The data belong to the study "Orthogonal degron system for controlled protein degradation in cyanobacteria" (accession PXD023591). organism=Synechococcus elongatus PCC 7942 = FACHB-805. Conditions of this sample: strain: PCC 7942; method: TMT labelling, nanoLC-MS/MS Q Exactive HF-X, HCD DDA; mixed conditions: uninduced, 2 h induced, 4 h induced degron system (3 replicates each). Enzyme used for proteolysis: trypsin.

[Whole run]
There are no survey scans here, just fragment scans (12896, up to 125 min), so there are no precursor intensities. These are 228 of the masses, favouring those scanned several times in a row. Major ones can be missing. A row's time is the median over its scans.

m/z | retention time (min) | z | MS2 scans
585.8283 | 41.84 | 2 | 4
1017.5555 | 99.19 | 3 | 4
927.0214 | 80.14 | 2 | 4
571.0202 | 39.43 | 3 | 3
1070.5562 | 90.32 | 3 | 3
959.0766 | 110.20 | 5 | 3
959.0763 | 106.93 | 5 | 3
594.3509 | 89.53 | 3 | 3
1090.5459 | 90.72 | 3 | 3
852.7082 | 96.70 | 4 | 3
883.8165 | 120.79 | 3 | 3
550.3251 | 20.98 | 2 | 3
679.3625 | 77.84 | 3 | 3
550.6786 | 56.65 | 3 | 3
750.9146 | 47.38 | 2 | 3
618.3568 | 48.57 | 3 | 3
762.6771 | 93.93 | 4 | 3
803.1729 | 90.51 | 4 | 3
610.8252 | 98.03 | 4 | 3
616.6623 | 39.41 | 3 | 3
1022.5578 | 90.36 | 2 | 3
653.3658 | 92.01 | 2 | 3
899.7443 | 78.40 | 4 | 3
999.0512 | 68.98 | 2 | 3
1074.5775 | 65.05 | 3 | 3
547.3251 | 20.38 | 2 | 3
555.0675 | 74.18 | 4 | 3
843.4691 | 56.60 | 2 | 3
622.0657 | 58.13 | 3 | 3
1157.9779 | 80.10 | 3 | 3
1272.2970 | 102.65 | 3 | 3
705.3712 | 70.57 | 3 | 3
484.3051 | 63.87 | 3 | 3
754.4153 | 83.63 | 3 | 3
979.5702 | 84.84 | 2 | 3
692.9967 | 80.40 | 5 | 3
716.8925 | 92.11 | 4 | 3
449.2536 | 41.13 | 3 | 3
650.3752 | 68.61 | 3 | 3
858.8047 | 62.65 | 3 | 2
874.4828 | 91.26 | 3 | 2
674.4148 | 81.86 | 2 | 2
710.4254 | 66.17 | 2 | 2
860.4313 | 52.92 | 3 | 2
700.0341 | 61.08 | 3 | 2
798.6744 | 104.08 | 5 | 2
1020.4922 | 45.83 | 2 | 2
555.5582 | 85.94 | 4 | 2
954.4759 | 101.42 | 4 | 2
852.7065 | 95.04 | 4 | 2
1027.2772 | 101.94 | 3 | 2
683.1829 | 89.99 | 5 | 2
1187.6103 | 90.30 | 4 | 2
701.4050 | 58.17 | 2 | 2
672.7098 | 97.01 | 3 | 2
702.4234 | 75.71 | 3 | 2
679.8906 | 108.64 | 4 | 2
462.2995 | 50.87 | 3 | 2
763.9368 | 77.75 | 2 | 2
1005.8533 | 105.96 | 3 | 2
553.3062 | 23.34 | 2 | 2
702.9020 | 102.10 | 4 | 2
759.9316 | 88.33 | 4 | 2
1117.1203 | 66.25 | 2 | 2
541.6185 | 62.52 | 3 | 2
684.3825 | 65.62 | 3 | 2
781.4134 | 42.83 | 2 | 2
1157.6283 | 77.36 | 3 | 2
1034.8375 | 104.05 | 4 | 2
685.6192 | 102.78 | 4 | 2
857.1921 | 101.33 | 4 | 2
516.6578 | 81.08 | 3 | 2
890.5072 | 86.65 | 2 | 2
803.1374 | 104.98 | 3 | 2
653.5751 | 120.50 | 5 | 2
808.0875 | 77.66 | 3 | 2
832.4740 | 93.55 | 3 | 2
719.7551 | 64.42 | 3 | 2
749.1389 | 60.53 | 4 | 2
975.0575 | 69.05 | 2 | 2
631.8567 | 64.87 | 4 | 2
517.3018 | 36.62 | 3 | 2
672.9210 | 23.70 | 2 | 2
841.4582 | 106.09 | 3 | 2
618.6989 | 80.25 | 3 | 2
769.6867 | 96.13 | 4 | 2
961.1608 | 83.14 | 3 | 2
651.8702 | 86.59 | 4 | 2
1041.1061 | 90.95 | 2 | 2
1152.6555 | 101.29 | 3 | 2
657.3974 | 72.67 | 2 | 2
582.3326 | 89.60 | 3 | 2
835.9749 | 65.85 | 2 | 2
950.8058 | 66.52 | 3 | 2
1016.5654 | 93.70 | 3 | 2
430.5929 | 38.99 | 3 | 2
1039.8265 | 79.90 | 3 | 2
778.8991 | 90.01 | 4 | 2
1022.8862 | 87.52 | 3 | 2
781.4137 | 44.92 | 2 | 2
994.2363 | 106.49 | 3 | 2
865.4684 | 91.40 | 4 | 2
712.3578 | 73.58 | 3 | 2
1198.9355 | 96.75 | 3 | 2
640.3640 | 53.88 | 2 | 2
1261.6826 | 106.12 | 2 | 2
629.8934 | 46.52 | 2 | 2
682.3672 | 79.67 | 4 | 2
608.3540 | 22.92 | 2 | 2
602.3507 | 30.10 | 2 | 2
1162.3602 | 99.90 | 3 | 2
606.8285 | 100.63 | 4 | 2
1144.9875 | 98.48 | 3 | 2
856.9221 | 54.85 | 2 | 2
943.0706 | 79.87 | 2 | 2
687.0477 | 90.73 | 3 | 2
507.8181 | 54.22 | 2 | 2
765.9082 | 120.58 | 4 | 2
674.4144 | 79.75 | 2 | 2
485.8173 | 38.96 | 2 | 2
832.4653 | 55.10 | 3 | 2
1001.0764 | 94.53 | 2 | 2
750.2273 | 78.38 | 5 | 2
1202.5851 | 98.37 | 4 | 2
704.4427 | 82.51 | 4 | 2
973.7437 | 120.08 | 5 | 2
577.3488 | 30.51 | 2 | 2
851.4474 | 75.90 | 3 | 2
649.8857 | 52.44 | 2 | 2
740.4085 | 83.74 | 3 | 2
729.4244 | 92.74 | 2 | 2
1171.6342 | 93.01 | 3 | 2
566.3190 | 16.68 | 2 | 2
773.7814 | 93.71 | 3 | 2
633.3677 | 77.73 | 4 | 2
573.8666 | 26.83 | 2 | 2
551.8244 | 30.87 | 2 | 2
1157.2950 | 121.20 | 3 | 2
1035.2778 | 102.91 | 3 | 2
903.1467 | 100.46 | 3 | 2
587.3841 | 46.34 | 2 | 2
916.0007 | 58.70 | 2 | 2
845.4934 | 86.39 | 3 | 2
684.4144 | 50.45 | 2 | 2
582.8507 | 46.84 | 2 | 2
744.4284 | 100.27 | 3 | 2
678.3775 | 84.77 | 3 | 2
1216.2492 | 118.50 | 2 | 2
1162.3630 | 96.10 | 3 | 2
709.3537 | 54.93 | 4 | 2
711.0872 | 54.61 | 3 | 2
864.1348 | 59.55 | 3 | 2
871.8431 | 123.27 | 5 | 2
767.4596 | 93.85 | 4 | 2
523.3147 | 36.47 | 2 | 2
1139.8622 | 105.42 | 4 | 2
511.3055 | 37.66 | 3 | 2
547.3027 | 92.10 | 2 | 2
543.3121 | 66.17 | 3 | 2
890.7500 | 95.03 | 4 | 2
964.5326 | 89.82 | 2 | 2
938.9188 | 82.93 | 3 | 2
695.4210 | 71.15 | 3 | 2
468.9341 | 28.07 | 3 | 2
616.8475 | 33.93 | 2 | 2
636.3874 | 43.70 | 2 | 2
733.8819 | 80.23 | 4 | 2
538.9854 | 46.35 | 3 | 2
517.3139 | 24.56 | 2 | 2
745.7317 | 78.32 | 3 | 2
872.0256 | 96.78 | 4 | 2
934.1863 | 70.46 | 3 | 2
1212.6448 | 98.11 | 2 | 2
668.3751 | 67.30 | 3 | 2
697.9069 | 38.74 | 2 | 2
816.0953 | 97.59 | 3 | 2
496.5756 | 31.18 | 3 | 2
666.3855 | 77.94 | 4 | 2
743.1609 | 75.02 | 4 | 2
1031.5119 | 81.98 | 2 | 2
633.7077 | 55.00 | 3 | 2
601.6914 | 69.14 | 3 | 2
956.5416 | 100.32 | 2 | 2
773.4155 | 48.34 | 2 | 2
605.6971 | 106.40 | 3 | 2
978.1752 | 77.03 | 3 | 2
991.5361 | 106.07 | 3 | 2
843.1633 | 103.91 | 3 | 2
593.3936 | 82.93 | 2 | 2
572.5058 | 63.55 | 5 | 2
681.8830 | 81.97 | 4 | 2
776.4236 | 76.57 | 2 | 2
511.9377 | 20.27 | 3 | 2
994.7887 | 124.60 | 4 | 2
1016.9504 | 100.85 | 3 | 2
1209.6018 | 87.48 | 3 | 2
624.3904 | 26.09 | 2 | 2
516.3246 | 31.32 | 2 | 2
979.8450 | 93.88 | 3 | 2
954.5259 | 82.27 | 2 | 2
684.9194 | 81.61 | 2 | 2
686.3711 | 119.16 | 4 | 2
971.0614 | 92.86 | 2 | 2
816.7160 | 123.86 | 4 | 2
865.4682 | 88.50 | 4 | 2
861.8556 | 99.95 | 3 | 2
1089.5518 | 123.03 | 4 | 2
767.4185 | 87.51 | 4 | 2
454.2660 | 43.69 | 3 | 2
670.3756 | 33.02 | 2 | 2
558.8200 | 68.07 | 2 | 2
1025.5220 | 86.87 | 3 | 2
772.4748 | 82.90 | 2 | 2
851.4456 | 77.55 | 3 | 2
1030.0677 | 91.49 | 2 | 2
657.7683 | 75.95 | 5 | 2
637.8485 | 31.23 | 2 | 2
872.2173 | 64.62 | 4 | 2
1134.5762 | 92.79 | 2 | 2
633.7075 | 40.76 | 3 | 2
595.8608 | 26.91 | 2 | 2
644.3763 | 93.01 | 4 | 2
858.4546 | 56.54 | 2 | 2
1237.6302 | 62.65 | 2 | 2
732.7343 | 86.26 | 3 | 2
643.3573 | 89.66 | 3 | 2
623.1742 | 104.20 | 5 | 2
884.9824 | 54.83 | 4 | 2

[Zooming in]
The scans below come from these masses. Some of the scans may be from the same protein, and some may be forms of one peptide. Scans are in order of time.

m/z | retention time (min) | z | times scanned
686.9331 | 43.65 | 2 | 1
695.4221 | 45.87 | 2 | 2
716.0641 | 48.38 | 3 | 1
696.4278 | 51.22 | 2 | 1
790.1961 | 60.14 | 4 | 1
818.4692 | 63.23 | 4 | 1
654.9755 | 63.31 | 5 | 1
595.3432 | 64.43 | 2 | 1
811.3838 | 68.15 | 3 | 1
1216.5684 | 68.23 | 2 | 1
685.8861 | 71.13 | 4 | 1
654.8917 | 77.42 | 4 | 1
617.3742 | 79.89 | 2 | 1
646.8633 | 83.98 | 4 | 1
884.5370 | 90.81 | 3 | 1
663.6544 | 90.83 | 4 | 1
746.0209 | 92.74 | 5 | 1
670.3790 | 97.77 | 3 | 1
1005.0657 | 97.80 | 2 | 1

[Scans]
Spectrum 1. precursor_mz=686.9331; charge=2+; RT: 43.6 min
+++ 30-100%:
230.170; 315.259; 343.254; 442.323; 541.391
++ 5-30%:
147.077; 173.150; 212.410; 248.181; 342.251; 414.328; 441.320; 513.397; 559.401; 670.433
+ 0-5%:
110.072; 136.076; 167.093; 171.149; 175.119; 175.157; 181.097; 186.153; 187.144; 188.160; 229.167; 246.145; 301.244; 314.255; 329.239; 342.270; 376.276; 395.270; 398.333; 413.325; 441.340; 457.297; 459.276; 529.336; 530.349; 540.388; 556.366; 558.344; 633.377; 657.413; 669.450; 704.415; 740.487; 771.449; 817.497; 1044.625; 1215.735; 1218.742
Matches:
1. (tmt)-VQVLAQEK(tmt) | 0.90
From: ATPase (Synpcc7942_0260, Q31RM7)
Marked peaks: 376.276 [y1], 633.377 [y3], 704.415 [y4], 817.497 [y5], 1044.625 [y7], 329.239 [b1], 457.297 [b2], 556.366 [b3], 669.450 [b4], 740.487 [b5], 301.244 [a1], 230.170 [intact tag]

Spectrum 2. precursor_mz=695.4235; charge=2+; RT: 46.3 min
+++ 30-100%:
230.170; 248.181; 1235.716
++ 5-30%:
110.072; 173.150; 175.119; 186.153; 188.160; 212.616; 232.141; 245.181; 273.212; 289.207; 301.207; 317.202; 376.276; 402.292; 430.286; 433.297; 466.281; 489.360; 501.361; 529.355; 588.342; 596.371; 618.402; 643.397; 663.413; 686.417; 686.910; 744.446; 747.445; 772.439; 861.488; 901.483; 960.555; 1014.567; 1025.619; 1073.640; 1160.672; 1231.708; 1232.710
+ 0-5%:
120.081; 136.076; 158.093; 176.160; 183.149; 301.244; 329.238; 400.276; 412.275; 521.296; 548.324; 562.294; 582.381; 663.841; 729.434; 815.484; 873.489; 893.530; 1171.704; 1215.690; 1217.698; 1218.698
Matches:
1. (tmt)-SLVNEELK(tmt) | 0.99
From: ATPase (Synpcc7942_0260, Q31RM7)
Marked peaks: 376.276 [y1], 489.360 [y2], 618.402 [y3], 747.445 [y4], 861.488 [y5], 960.555 [y6], 1073.640 [y7], 317.202 [b1], 430.286 [b2], 529.355 [b3], 643.397 [b4], 772.439 [b5], 901.483 [b6], 1014.567 [b7], 729.434 [y4-H2O], 412.275 [b2-H2O], 289.207 [a1], 402.292 [a2], 501.361 [a3], 744.446 [a5], 873.489 [a6], 686.417 [parent-H2O²⁺], 686.910 [parent-NH3²⁺], 230.170 [intact tag]

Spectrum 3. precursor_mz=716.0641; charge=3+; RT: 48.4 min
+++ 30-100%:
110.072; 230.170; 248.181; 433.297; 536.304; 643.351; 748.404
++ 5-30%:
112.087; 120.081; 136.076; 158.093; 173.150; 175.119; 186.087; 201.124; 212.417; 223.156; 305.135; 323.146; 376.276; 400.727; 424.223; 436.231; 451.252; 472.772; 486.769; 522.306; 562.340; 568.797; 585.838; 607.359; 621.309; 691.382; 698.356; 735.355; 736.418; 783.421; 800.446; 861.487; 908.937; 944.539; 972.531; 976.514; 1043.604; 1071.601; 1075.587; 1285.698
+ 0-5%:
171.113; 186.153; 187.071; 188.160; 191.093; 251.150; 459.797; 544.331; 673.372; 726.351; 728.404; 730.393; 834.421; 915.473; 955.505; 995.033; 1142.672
Matches:
1. (tmt)-LREGDTAVVDIGEEGK(tmt) | 0.99
From: ATPase (Synpcc7942_0260, Q31RM7)
Marked peaks: 376.276 [y1], 433.297 [y2], 562.340 [y3], 691.382 [y4], 748.404 [y5], 861.487 [y6], 976.514 [y7], 1075.587 [y8], 800.446 [b5], 400.727 [b5²⁺], 451.252 [b6²⁺], 972.531 [b7], 486.769 [b7²⁺], 1071.601 [b8], 536.304 [b8²⁺], 585.838 [b9²⁺], 1285.698 [b10], 643.351 [b10²⁺], 728.404 [b12²⁺], 544.331 [y3-H2O], 673.372 [y4-H2O], 730.393 [y5-H2O], 783.421 [b5-NH3], 955.505 [b7-NH3], 944.539 [a7], 1043.604 [a8], 171.113 [internal AV], 187.071 [internal EG], 112.087 [imm R-NH3], 230.170 [intact tag]

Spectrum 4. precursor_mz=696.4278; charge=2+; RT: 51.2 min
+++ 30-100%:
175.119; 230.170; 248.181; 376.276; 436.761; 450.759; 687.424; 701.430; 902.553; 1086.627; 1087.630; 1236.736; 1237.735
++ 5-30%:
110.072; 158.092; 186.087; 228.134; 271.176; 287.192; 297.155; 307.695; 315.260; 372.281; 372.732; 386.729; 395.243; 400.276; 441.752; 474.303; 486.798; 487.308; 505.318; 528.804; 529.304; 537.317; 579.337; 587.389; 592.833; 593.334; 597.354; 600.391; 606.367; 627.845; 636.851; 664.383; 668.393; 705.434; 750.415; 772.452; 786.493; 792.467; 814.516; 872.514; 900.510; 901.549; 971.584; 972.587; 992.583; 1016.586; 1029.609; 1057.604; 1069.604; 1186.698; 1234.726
Matches:
1. (tmt)-GISLSVTEK(tmt) | 0.99
From: ATPase (Synpcc7942_0260, Q31RM7)
Marked peaks: 376.276 [y1], 505.318 [y2], 606.367 [y3], 705.434 [y4], 792.467 [y5], 992.583 [y7], 287.192 [b1], 400.276 [b2], 487.308 [b3], 600.391 [b4], 687.424 [b5], 786.493 [b6], 1016.586 [b8], 372.281 [a2], 230.170 [intact tag]
Apparently also in the isolation window: (tmt)-RVEASQVGQSLNLSVIR/3 at m/z 695.74, with 175.119 [y1], 474.303 [y4], 587.389 [y5], 701.430 [y6], 772.452 [b5], 814.516 [y7], 900.510 [b6], 901.549 [y8], 1029.609 [y9], 1086.627 [y10]

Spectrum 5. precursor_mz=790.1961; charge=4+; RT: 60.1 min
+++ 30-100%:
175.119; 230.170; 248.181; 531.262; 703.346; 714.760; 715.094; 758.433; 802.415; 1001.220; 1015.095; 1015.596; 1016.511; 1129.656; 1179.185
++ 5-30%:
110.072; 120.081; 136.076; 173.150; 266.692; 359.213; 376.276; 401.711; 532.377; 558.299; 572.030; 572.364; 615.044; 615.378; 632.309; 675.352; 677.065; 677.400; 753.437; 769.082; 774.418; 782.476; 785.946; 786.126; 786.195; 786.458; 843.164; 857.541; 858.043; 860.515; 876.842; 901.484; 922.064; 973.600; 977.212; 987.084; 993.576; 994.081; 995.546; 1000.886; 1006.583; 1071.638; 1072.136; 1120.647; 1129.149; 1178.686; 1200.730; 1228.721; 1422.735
Matches:
1. (tmt)-EGDTAVVDIGEEGK(tmt)VQVLAQEK(tmt)R | 0.99
From: ATPase (Synpcc7942_0260, Q31RM7)
Marked peaks: 175.119 [y1], 532.377 [y2], 266.692 [y2²⁺], 860.515 [y5], 973.600 [y6], 1200.730 [y8], 857.541 [y11²⁺], 572.030 [y11³⁺], 922.064 [y12²⁺], 615.044 [y12³⁺], 1015.095 [y14²⁺], 677.065 [y14³⁺], 1071.638 [y15²⁺], 714.760 [y15³⁺], 1129.149 [y16²⁺], 1178.686 [y17²⁺], 786.126 [y17³⁺], 359.213 [b1], 531.262 [b3], 632.309 [b4], 703.346 [b5], 802.415 [b6], 901.484 [b7], 1016.511 [b8], 1006.583 [y14-NH3²⁺], 1120.647 [y16-NH3²⁺], 675.352 [a5], 774.418 [a6], 785.946 [parent-NH3⁴⁺], 230.170 [intact tag], 572.364 [y11³⁺ isotope], 615.378 [y12³⁺ isotope], 677.400 [y14³⁺ isotope], 715.094 [y15³⁺ isotope], 786.195 [parent-NH3⁴⁺ isotope], 786.458 [y17³⁺ isotope], 858.043 [y11²⁺ isotope], 1015.596 [y14²⁺ isotope], 1072.136 [y15²⁺ isotope], 1129.656 [y16²⁺ isotope], 1179.185 [y17²⁺ isotope]

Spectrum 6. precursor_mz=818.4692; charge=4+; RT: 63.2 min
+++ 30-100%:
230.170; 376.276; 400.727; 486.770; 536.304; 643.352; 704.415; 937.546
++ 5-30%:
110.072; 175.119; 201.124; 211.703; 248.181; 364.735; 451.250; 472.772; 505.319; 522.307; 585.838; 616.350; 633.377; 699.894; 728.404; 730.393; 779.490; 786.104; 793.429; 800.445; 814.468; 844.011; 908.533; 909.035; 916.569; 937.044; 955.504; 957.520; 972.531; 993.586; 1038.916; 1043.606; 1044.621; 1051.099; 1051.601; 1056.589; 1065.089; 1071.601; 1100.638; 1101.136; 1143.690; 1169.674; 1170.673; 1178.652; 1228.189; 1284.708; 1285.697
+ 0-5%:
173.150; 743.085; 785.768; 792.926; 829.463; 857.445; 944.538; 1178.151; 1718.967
Against scan 3, the neutral mass is about 1124.68 Da heavier. Recurring here: that scan's b7²⁺, b8, b8²⁺, b9²⁺, b10, b10²⁺, b12²⁺ and y1.
Matches:
1. (tmt)-LREGDTAVVDIGEEGK(tmt)VQVLAQEK(tmt) | 0.99
From: ATPase (Synpcc7942_0260, Q31RM7)
Marked peaks: 376.276 [y1], 505.319 [y2], 633.377 [y3], 704.415 [y4], 916.569 [y6], 1044.621 [y7], 1143.690 [y8], 779.490 [y10²⁺], 844.011 [y11²⁺], 908.533 [y12²⁺], 937.044 [y13²⁺], 993.586 [y14²⁺], 1051.099 [y15²⁺], 1100.638 [y16²⁺], 800.445 [b5], 400.727 [b5²⁺], 451.250 [b6²⁺], 972.531 [b7], 486.770 [b7²⁺], 1071.601 [b8], 536.304 [b8²⁺], 1170.673 [b9], 585.838 [b9²⁺], 1285.697 [b10], 643.352 [b10²⁺], 699.894 [b11²⁺], 728.404 [b12²⁺], 792.926 [b13²⁺], 857.445 [b14²⁺], 743.085 [b17³⁺], 1178.151 [b18²⁺], 785.768 [b18³⁺], 616.350 [y3-NH3], 1284.708 [y20-H2O²⁺], 955.504 [b7-NH3], 944.538 [a7], 1043.606 [a8], 230.170 [intact tag], 786.104 [b18³⁺ isotope], 793.429 [b13²⁺ isotope], 909.035 [y12²⁺ isotope], 937.546 [y13²⁺ isotope], 1051.601 [y15²⁺ isotope], 1101.136 [y16²⁺ isotope], 1178.652 [b18²⁺ isotope]

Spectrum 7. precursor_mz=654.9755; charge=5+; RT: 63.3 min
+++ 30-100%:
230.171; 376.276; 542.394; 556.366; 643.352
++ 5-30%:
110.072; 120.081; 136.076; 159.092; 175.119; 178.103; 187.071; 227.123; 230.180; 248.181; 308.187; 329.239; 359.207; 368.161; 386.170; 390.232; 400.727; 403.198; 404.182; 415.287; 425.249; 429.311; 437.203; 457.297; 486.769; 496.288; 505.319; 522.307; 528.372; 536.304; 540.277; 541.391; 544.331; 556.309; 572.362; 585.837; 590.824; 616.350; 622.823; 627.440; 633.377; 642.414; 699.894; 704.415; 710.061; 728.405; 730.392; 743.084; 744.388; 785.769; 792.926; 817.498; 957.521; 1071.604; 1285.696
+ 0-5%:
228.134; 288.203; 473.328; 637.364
The same neutral mass as scan 6, in a different charge state and at about the same time. The peaks in common include that scan's b12²⁺, b13²⁺, b17³⁺, b18³⁺, y1, y2, y3 and y4.
Matches:
1. (tmt)-LREGDTAVVDIGEEGK(tmt)VQVLAQEK(tmt) | 0.99
From: ATPase (Synpcc7942_0260, Q31RM7)
Marked peaks: 376.276 [y1], 505.319 [y2], 633.377 [y3], 704.415 [y4], 817.498 [y5], 400.727 [b5²⁺], 486.769 [b7²⁺], 1071.604 [b8], 536.304 [b8²⁺], 585.837 [b9²⁺], 1285.696 [b10], 643.352 [b10²⁺], 699.894 [b11²⁺], 728.405 [b12²⁺], 792.926 [b13²⁺], 710.061 [b16³⁺], 743.084 [b17³⁺], 785.769 [b18³⁺], 616.350 [y3-NH3], 308.187 [y3-H2O²⁺], 187.071 [internal EG], 228.134 [internal VQ], 415.287 [internal GK(tmt)], 544.331 [internal EGK(tmt)], 642.414 [internal GK(tmt)VQ], 230.171 [intact tag]

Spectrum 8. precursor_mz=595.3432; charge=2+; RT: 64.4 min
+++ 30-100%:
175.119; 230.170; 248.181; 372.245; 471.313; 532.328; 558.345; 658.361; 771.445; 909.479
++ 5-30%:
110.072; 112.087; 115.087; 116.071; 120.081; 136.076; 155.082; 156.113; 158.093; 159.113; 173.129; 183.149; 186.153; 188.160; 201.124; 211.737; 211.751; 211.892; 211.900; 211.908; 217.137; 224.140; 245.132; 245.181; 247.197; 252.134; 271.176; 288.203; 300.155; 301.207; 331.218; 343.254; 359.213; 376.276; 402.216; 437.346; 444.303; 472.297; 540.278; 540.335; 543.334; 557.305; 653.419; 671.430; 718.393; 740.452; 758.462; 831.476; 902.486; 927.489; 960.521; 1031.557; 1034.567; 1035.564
Matches:
1. (tmt)-EIADIMLR | 0.99
From: ATPase (Synpcc7942_0260, Q31RM7)
Marked peaks: 175.119 [y1], 288.203 [y2], 532.328 [y4], 718.393 [y6], 831.476 [y7], 359.213 [b1], 472.297 [b2], 543.334 [b3], 658.361 [b4], 771.445 [b5], 902.486 [b6], 158.093 [y1-NH3], 271.176 [y2-NH3], 402.216 [y3-NH3], 331.218 [a1], 444.303 [a2], 300.155 [internal IAD], 112.087 [imm R-NH3], 230.170 [intact tag]

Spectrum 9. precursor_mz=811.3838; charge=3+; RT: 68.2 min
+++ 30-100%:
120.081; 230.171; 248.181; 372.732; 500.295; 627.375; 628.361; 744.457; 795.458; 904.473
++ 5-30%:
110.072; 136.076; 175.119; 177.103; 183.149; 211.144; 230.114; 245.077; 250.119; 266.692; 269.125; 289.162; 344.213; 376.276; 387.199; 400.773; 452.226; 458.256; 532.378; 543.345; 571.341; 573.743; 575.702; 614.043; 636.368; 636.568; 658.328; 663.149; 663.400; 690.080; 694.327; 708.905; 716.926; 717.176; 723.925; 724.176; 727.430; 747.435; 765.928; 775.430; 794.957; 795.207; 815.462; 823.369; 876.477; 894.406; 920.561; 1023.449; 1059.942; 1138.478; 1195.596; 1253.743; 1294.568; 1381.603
Matches:
1. (tmt)-GGGGLGFEFSGVDEAENQYNR | 0.99
From: ATPase (Synpcc7942_0260, Q31RM7)
Marked peaks: 175.119 [y1], 289.162 [y2], 452.226 [y3], 694.327 [y5], 823.369 [y6], 894.406 [y7], 1023.449 [y8], 1138.478 [y9], 1294.568 [y11], 1381.603 [y12], 344.213 [b2], 458.256 [b4], 571.341 [b5], 628.361 [b6], 775.430 [b7], 904.473 [b8], 1195.596 [b11], 543.345 [a5], 747.435 [a7], 876.477 [a8], 120.081 [imm F], 136.076 [imm Y], 230.171 [intact tag]

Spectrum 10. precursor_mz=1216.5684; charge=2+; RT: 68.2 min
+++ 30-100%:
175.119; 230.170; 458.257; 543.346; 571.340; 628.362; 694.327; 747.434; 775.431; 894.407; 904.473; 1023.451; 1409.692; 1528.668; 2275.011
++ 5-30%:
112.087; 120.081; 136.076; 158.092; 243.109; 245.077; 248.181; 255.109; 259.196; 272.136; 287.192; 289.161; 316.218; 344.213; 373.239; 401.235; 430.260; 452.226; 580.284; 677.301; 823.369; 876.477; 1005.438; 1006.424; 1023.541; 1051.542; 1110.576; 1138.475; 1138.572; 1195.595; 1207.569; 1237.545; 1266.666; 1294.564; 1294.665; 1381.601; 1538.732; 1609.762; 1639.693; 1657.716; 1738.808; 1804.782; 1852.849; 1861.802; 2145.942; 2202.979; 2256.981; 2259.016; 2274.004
Same neutral mass as scan 9, in a different charge state and at about the same time. Shared peaks include scan 9's y3, y5, y6, y7, y8, y9, y11 and y12.
Matches:
1. (tmt)-GGGGLGFEFSGVDEAENQYNR | 0.99
From: ATPase (Synpcc7942_0260, Q31RM7)
Marked peaks: 175.119 [y1], 289.161 [y2], 452.226 [y3], 580.284 [y4], 694.327 [y5], 823.369 [y6], 894.407 [y7], 1023.451 [y8], 1138.475 [y9], 1237.545 [y10], 1294.564 [y11], 1381.601 [y12], 1528.668 [y13], 1657.716 [y14], 1804.782 [y15], 1861.802 [y16], 2145.942 [y20], 287.192 [b1], 344.213 [b2], 401.235 [b3], 458.257 [b4], 571.340 [b5], 628.362 [b6], 775.431 [b7], 904.473 [b8], 1051.542 [b9], 1138.572 [b10], 1195.595 [b11], 1294.665 [b12], 1409.692 [b13], 1538.732 [b14], 1609.762 [b15], 1738.808 [b16], 1852.849 [b17], 158.092 [y1-NH3], 272.136 [y2-NH3], 677.301 [y5-NH3], 1005.438 [y8-H2O], 1006.424 [y8-NH3], 1639.693 [y14-H2O], 259.196 [a1], 316.218 [a2], 373.239 [a3], 430.260 [a4], 543.346 [a5], 747.434 [a7], 876.477 [a8], 1023.541 [a9], 1110.576 [a10], 1266.666 [a12], 1207.569 [parent-H2O²⁺], 243.109 [internal NQ], 245.077 [internal DE], 112.087 [imm R-NH3], 120.081 [imm F], 136.076 [imm Y], 230.170 [intact tag]

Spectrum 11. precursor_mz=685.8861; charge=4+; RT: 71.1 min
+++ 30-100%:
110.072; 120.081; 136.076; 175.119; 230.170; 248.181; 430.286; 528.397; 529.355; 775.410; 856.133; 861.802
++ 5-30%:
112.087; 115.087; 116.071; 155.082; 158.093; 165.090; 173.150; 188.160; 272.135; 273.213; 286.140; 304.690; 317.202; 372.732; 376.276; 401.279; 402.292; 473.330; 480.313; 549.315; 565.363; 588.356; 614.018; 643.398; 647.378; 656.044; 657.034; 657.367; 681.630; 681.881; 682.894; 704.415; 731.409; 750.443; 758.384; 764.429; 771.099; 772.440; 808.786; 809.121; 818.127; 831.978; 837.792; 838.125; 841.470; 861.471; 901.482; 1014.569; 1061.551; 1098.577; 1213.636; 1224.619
Relative to scan 2, this peptide measures about 1350.68 Da heavier. Recurring here: that scan's b1, b2, b3, b4, b5, b6 and b7.
Matches:
1. (tmt)-SLVNEELK(tmt)QYFRPEFLNR | 0.99
From: ATPase (Synpcc7942_0260, Q31RM7)
Marked peaks: 175.119 [y1], 549.315 [y4], 775.410 [y6], 614.018 [y12³⁺], 657.034 [y13³⁺], 808.786 [y17³⁺], 317.202 [b1], 430.286 [b2], 529.355 [b3], 643.398 [b4], 772.440 [b5], 901.482 [b6], 1014.569 [b7], 750.443 [b9²⁺], 831.978 [b10²⁺], 656.044 [b12³⁺], 731.409 [b14³⁺], 818.127 [b16³⁺], 158.093 [y1-NH3], 272.135 [y2-NH3], 758.384 [y6-NH3], 1061.551 [y8-NH3], 1224.619 [y9-NH3], 402.292 [a2], 681.630 [parent-NH3⁴⁺], 112.087 [imm R-NH3], 120.081 [imm F], 136.076 [imm Y], 230.170 [intact tag], 657.367 [y13³⁺ isotope], 681.881 [parent-NH3⁴⁺ isotope], 809.121 [y17³⁺ isotope]

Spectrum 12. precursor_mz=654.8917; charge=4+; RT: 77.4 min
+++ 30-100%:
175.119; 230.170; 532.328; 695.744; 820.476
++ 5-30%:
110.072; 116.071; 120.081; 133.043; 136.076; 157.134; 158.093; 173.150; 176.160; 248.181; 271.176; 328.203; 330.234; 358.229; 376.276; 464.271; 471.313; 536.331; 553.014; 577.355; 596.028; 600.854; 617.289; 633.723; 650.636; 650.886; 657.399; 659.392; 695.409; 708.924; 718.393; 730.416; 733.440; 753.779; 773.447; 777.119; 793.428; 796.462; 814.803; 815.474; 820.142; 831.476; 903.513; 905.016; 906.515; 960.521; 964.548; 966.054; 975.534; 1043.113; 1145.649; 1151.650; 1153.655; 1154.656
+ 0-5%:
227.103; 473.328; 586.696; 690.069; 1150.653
Against scan 8, the neutral mass is about 1426.87 Da heavier. The peaks in common include scan 8's y1, y4, y6 and y7.
Matches:
1. (tmt)-QLNK(tmt)EEVK(tmt)EIADIMLR | 0.99
From: ATPase (Synpcc7942_0260, Q31RM7)
Marked peaks: 175.119 [y1], 532.328 [y4], 718.393 [y6], 831.476 [y7], 960.521 [y8], 659.392 [y9²⁺], 708.924 [y10²⁺], 773.447 [y11²⁺], 753.779 [y15³⁺], 358.229 [b1], 471.313 [b2], 536.331 [b5²⁺], 600.854 [b6²⁺], 553.014 [b8³⁺], 596.028 [b9³⁺], 633.723 [b10³⁺], 657.399 [b11³⁺], 1043.113 [b12²⁺], 695.744 [b12³⁺], 733.440 [b13³⁺], 777.119 [b14³⁺], 158.093 [y1-NH3], 271.176 [y2-NH3], 330.234 [a1], 650.636 [parent-NH3⁴⁺], 230.170 [intact tag], 650.886 [parent-NH3⁴⁺ isotope]

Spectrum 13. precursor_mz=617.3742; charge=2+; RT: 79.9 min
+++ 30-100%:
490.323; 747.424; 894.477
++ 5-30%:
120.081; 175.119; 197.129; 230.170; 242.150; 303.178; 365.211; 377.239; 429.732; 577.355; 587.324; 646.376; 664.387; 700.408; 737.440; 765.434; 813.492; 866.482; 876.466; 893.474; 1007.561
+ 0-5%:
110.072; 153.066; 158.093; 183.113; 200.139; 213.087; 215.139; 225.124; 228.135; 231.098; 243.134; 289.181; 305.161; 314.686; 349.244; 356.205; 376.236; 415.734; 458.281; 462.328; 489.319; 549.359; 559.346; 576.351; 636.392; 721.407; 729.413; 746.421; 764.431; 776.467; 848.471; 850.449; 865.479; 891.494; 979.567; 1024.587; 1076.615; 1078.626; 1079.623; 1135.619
Matches:
1. (tmt)-LDEIIVFR | 0.90
From: ATPase (Synpcc7942_0260, Q31RM7)
Marked peaks: 175.119 [y1], 776.467 [y6], 891.494 [y7], 458.281 [b2], 587.324 [b3], 700.408 [b4], 813.492 [b5], 158.093 [y1-NH3], 305.161 [y2-NH3], 120.081 [imm F], 230.170 [intact tag]

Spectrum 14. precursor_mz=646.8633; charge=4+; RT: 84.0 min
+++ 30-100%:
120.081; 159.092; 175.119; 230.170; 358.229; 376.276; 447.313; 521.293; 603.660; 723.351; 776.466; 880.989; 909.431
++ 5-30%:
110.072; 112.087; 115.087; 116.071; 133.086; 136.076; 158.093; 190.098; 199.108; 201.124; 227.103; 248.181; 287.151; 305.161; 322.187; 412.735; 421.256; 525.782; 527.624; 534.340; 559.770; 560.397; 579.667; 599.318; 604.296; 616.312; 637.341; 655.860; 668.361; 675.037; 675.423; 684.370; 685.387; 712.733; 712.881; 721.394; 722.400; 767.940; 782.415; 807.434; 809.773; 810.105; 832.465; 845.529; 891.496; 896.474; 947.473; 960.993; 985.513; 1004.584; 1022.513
Compared with scan 13, the neutral mass is about 1350.69 Da heavier. Shared peaks include that scan's y1, y6 and y7.
Matches:
1. (tmt)-QYFRPEFLNRLDEIIVFR | 0.99
From: ATPase (Synpcc7942_0260, Q31RM7)
Marked peaks: 175.119 [y1], 322.187 [y2], 421.256 [y3], 534.340 [y4], 776.466 [y6], 891.496 [y7], 1004.584 [y8], 767.940 [y12²⁺], 832.465 [y13²⁺], 880.989 [y14²⁺], 358.229 [b1], 521.293 [b2], 668.361 [b3], 412.735 [b4²⁺], 525.782 [b6²⁺], 599.318 [b7²⁺], 655.860 [b8²⁺], 712.881 [b9²⁺], 527.624 [b10³⁺], 603.660 [b12³⁺], 684.370 [b14³⁺], 158.093 [y1-NH3], 305.161 [y2-NH3], 807.434 [b4-NH3], 782.415 [b10-NH3²⁺], 896.474 [b12-NH3²⁺], 960.993 [b13-NH3²⁺], 199.108 [internal PE-CO], 227.103 [internal PE], 112.087 [imm R-NH3], 120.081 [imm F], 136.076 [imm Y], 230.170 [intact tag]

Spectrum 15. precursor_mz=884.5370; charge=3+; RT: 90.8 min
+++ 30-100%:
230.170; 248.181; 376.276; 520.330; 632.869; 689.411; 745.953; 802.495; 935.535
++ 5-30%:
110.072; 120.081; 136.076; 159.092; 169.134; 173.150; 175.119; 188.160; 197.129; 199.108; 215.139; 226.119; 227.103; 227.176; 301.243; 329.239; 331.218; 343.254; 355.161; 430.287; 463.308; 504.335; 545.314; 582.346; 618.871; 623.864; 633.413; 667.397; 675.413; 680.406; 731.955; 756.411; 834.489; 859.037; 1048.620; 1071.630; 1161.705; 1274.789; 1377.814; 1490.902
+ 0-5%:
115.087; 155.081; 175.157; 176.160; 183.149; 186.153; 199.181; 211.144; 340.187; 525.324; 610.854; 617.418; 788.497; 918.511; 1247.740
Matches:
1. (tmt)-TVDFK(tmt)NTLIILTSNIGSK(tmt) | 0.99
From: ATPase (Synpcc7942_0260, Q31RM7)
Marked peaks: 376.276 [y1], 463.308 [y2], 520.330 [y3], 633.413 [y4], 834.489 [y6], 935.535 [y7], 1048.620 [y8], 1161.705 [y9], 1274.789 [y10], 331.218 [b1], 430.287 [b2], 545.314 [b3], 525.324 [b5²⁺], 582.346 [b6²⁺], 632.869 [b7²⁺], 1377.814 [b8], 689.411 [b8²⁺], 1490.902 [b9], 745.953 [b9²⁺], 802.495 [b10²⁺], 859.037 [b11²⁺], 918.511 [y7-NH3], 623.864 [b7-H2O²⁺], 680.406 [b8-H2O²⁺], 197.129 [internal TL-H2O], 199.181 [internal LI-CO], 215.139 [internal TL], 227.176 [internal LI], 120.081 [imm F], 230.170 [intact tag]

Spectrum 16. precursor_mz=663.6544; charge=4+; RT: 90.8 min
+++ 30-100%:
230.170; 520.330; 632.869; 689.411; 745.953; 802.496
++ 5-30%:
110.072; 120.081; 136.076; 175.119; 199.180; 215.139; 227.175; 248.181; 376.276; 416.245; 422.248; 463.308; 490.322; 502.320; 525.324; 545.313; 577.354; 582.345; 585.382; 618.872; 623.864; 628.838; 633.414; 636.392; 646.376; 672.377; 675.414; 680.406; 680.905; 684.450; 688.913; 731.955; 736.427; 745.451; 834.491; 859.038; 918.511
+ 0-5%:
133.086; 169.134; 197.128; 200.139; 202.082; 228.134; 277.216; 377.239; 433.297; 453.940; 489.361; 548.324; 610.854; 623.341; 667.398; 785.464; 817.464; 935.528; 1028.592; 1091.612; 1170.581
The same neutral mass as scan 15, in a different charge state and at about the same time. Shared peaks include that scan's b10²⁺, b11²⁺, y1, y2, y3, y4, y6 and y7.
Matches:
1. (tmt)-TVDFK(tmt)NTLIILTSNIGSK(tmt) | 0.99
From: ATPase (Synpcc7942_0260, Q31RM7)
Marked peaks: 376.276 [y1], 463.308 [y2], 520.330 [y3], 633.414 [y4], 834.491 [y6], 935.528 [y7], 545.313 [b3], 525.324 [b5²⁺], 582.345 [b6²⁺], 632.869 [b7²⁺], 689.411 [b8²⁺], 745.953 [b9²⁺], 802.496 [b10²⁺], 859.038 [b11²⁺], 502.320 [y3-H2O], 817.464 [y6-NH3], 918.511 [y7-NH3], 623.864 [b7-H2O²⁺], 680.406 [b8-H2O²⁺], 680.905 [b8-NH3²⁺], 197.128 [internal TL-H2O], 199.180 [internal LI-CO], 200.139 [internal NI-CO], 202.082 [internal SN], 215.139 [internal TL], 227.175 [internal LI], 228.134 [internal NI], 120.081 [imm F], 230.170 [intact tag]

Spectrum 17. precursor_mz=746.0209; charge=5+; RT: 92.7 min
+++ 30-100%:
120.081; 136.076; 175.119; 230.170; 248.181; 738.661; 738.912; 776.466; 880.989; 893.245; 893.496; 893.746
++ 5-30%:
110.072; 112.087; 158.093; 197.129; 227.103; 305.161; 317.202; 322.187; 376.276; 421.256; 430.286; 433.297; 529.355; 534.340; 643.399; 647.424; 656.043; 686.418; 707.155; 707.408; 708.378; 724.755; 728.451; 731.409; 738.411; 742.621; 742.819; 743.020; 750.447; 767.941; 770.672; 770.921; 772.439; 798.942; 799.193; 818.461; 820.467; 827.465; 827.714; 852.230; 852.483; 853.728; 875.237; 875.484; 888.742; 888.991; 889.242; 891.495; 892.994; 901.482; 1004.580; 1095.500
Compared with scan 11, this peptide measures about 985.55 Da heavier. Recurring here: that scan's b3, b4, b5, b6, b9²⁺, b12³⁺, b14³⁺ and y1.
Matches:
1. (tmt)-SLVNEELK(tmt)QYFRPEFLNRLDEIIVFR | 0.99
From: ATPase (Synpcc7942_0260, Q31RM7)
Marked peaks: 175.119 [y1], 322.187 [y2], 421.256 [y3], 534.340 [y4], 647.424 [y5], 776.466 [y6], 891.495 [y7], 1004.580 [y8], 767.941 [y12²⁺], 880.989 [y14²⁺], 317.202 [b1], 430.286 [b2], 529.355 [b3], 643.399 [b4], 772.439 [b5], 901.482 [b6], 686.418 [b8²⁺], 750.447 [b9²⁺], 656.043 [b12³⁺], 731.409 [b14³⁺], 158.093 [y1-NH3], 305.161 [y2-NH3], 742.621 [parent-NH3⁵⁺], 227.103 [internal PE], 728.451 [internal ELK(tmt)Q], 112.087 [imm R-NH3], 120.081 [imm F], 136.076 [imm Y], 230.170 [intact tag], 742.819 [parent-NH3⁵⁺ isotope], 743.020 [parent-NH3⁵⁺ 2nd isotope]

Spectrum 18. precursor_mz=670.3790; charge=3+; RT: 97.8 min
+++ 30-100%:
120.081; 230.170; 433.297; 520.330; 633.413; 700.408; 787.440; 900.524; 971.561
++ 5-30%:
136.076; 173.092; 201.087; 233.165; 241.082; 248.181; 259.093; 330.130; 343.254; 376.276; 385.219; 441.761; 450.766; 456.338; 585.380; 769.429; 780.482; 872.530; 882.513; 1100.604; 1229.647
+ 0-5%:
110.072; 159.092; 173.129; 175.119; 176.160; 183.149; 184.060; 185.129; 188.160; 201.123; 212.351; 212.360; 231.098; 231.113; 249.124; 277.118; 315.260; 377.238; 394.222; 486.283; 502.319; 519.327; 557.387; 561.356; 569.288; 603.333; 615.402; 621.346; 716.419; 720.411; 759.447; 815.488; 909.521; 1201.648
Matches:
1. (tmt)-LLEDSLAEEFLSGK(tmt) | 0.99
From: ATPase (Synpcc7942_0260, Q31RM7)
Marked peaks: 376.276 [y1], 433.297 [y2], 520.330 [y3], 633.413 [y4], 780.482 [y5], 909.521 [y6], 343.254 [b1], 456.338 [b2], 585.380 [b3], 700.408 [b4], 787.440 [b5], 900.524 [b6], 971.561 [b7], 1100.604 [b8], 1229.647 [b9], 502.319 [y3-H2O], 615.402 [y4-H2O], 603.333 [y9-NH3²⁺], 769.429 [b5-H2O], 882.513 [b6-H2O], 315.260 [a1], 557.387 [a3], 759.447 [a5], 872.530 [a6], 1201.648 [a9], 173.092 [internal AE-CO], 173.129 [internal SL-CO], 185.129 [internal LA], 201.087 [internal AE], 201.123 [internal SL], 231.098 [internal EE-CO], 241.082 [internal EE-H2O], 249.124 [internal EF-CO], 259.093 [internal EE], 277.118 [internal EF], 330.130 [internal AEE], 120.081 [imm F], 230.170 [intact tag]

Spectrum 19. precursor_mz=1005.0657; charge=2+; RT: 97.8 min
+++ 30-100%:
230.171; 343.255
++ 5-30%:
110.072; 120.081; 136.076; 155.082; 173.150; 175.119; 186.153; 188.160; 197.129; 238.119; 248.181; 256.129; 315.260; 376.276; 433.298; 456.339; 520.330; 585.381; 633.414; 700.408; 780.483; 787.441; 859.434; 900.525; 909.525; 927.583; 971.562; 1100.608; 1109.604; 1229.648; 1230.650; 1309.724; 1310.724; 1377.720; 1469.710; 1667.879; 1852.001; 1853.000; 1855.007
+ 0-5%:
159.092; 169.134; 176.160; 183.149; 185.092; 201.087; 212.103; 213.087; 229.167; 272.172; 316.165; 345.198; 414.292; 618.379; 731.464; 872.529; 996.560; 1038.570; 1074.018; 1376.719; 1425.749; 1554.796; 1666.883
Same neutral mass as scan 18, at another charge and at about the same time. Recurring here: scan 18's b8, b9, y1, y2, y3, y4, y5 and y6.
Matches:
1. (tmt)-LLEDSLAEEFLSGK(tmt) | 0.99
From: ATPase (Synpcc7942_0260, Q31RM7)
Marked peaks: 376.276 [y1], 433.298 [y2], 520.330 [y3], 633.414 [y4], 780.483 [y5], 909.525 [y6], 1038.570 [y7], 1109.604 [y8], 1309.724 [y10], 1666.883 [y13], 343.255 [b1], 456.339 [b2], 585.381 [b3], 700.408 [b4], 787.441 [b5], 900.525 [b6], 971.562 [b7], 1100.608 [b8], 1229.648 [b9], 1376.719 [b10], 315.260 [a1], 872.529 [a6], 996.560 [parent-NH3²⁺], 201.087 [internal AE], 120.081 [imm F], 230.171 [intact tag], 1230.650 [b9 isotope], 1310.724 [y10 isotope], 1667.879 [y13 isotope]
Apparently also in the isolation window: (tmt)-IFSNASTEFGADPNTHIDPVVLGLPGTLPVLNQK(tmt)/4 at m/z 1005.80, with 618.379 [y3], 731.464 [y4], 927.583 [y6], 1469.710 [b12]

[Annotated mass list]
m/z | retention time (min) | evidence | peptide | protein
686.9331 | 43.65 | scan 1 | (tmt)-VQVLAQEK(tmt) | ATPase (Q31RM7)
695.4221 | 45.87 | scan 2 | (tmt)-SLVNEELK(tmt) | ATPase (Q31RM7)
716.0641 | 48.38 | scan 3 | (tmt)-LREGDTAVVDIGEEGK(tmt) | ATPase (Q31RM7)
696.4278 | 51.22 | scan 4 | (tmt)-GISLSVTEK(tmt) | ATPase (Q31RM7)
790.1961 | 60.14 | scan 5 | (tmt)-EGDTAVVDIGEEGK(tmt)VQVLAQEK(tmt)R | ATPase (Q31RM7)
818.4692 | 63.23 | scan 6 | (tmt)-LREGDTAVVDIGEEGK(tmt)VQVLAQEK(tmt) | ATPase (Q31RM7)
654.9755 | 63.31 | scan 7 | (tmt)-LREGDTAVVDIGEEGK(tmt)VQVLAQEK(tmt) | ATPase (Q31RM7)
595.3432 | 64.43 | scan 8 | (tmt)-EIADIMLR | ATPase (Q31RM7)
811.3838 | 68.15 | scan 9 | (tmt)-GGGGLGFEFSGVDEAENQYNR | ATPase (Q31RM7)
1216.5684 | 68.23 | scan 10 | (tmt)-GGGGLGFEFSGVDEAENQYNR | ATPase (Q31RM7)
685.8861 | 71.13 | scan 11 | (tmt)-SLVNEELK(tmt)QYFRPEFLNR | ATPase (Q31RM7)
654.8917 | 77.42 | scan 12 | (tmt)-QLNK(tmt)EEVK(tmt)EIADIMLR | ATPase (Q31RM7)
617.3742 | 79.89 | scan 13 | (tmt)-LDEIIVFR | ATPase (Q31RM7)
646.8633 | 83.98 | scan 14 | (tmt)-QYFRPEFLNRLDEIIVFR | ATPase (Q31RM7)
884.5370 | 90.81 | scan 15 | (tmt)-TVDFK(tmt)NTLIILTSNIGSK(tmt) | ATPase (Q31RM7)
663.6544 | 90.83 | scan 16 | (tmt)-TVDFK(tmt)NTLIILTSNIGSK(tmt) | ATPase (Q31RM7)
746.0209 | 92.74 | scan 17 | (tmt)-SLVNEELK(tmt)QYFRPEFLNRLDEIIVFR | ATPase (Q31RM7)
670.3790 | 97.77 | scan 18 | (tmt)-LLEDSLAEEFLSGK(tmt) | ATPase (Q31RM7)
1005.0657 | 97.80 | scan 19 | (tmt)-LLEDSLAEEFLSGK(tmt) | ATPase (Q31RM7)

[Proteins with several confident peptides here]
- Scans 1, 2, 3, 4, 5, 6, 7, 8, 9, 10, 11, 12, 13, 14, 15, 16, 17, 18 and 19: 15 peptides of ATPase (Synpcc7942_0260, Q31RM7). These scans cover residues 648-665, 670-690, 693-734, 744-752 and 778-816 of its 824 residues.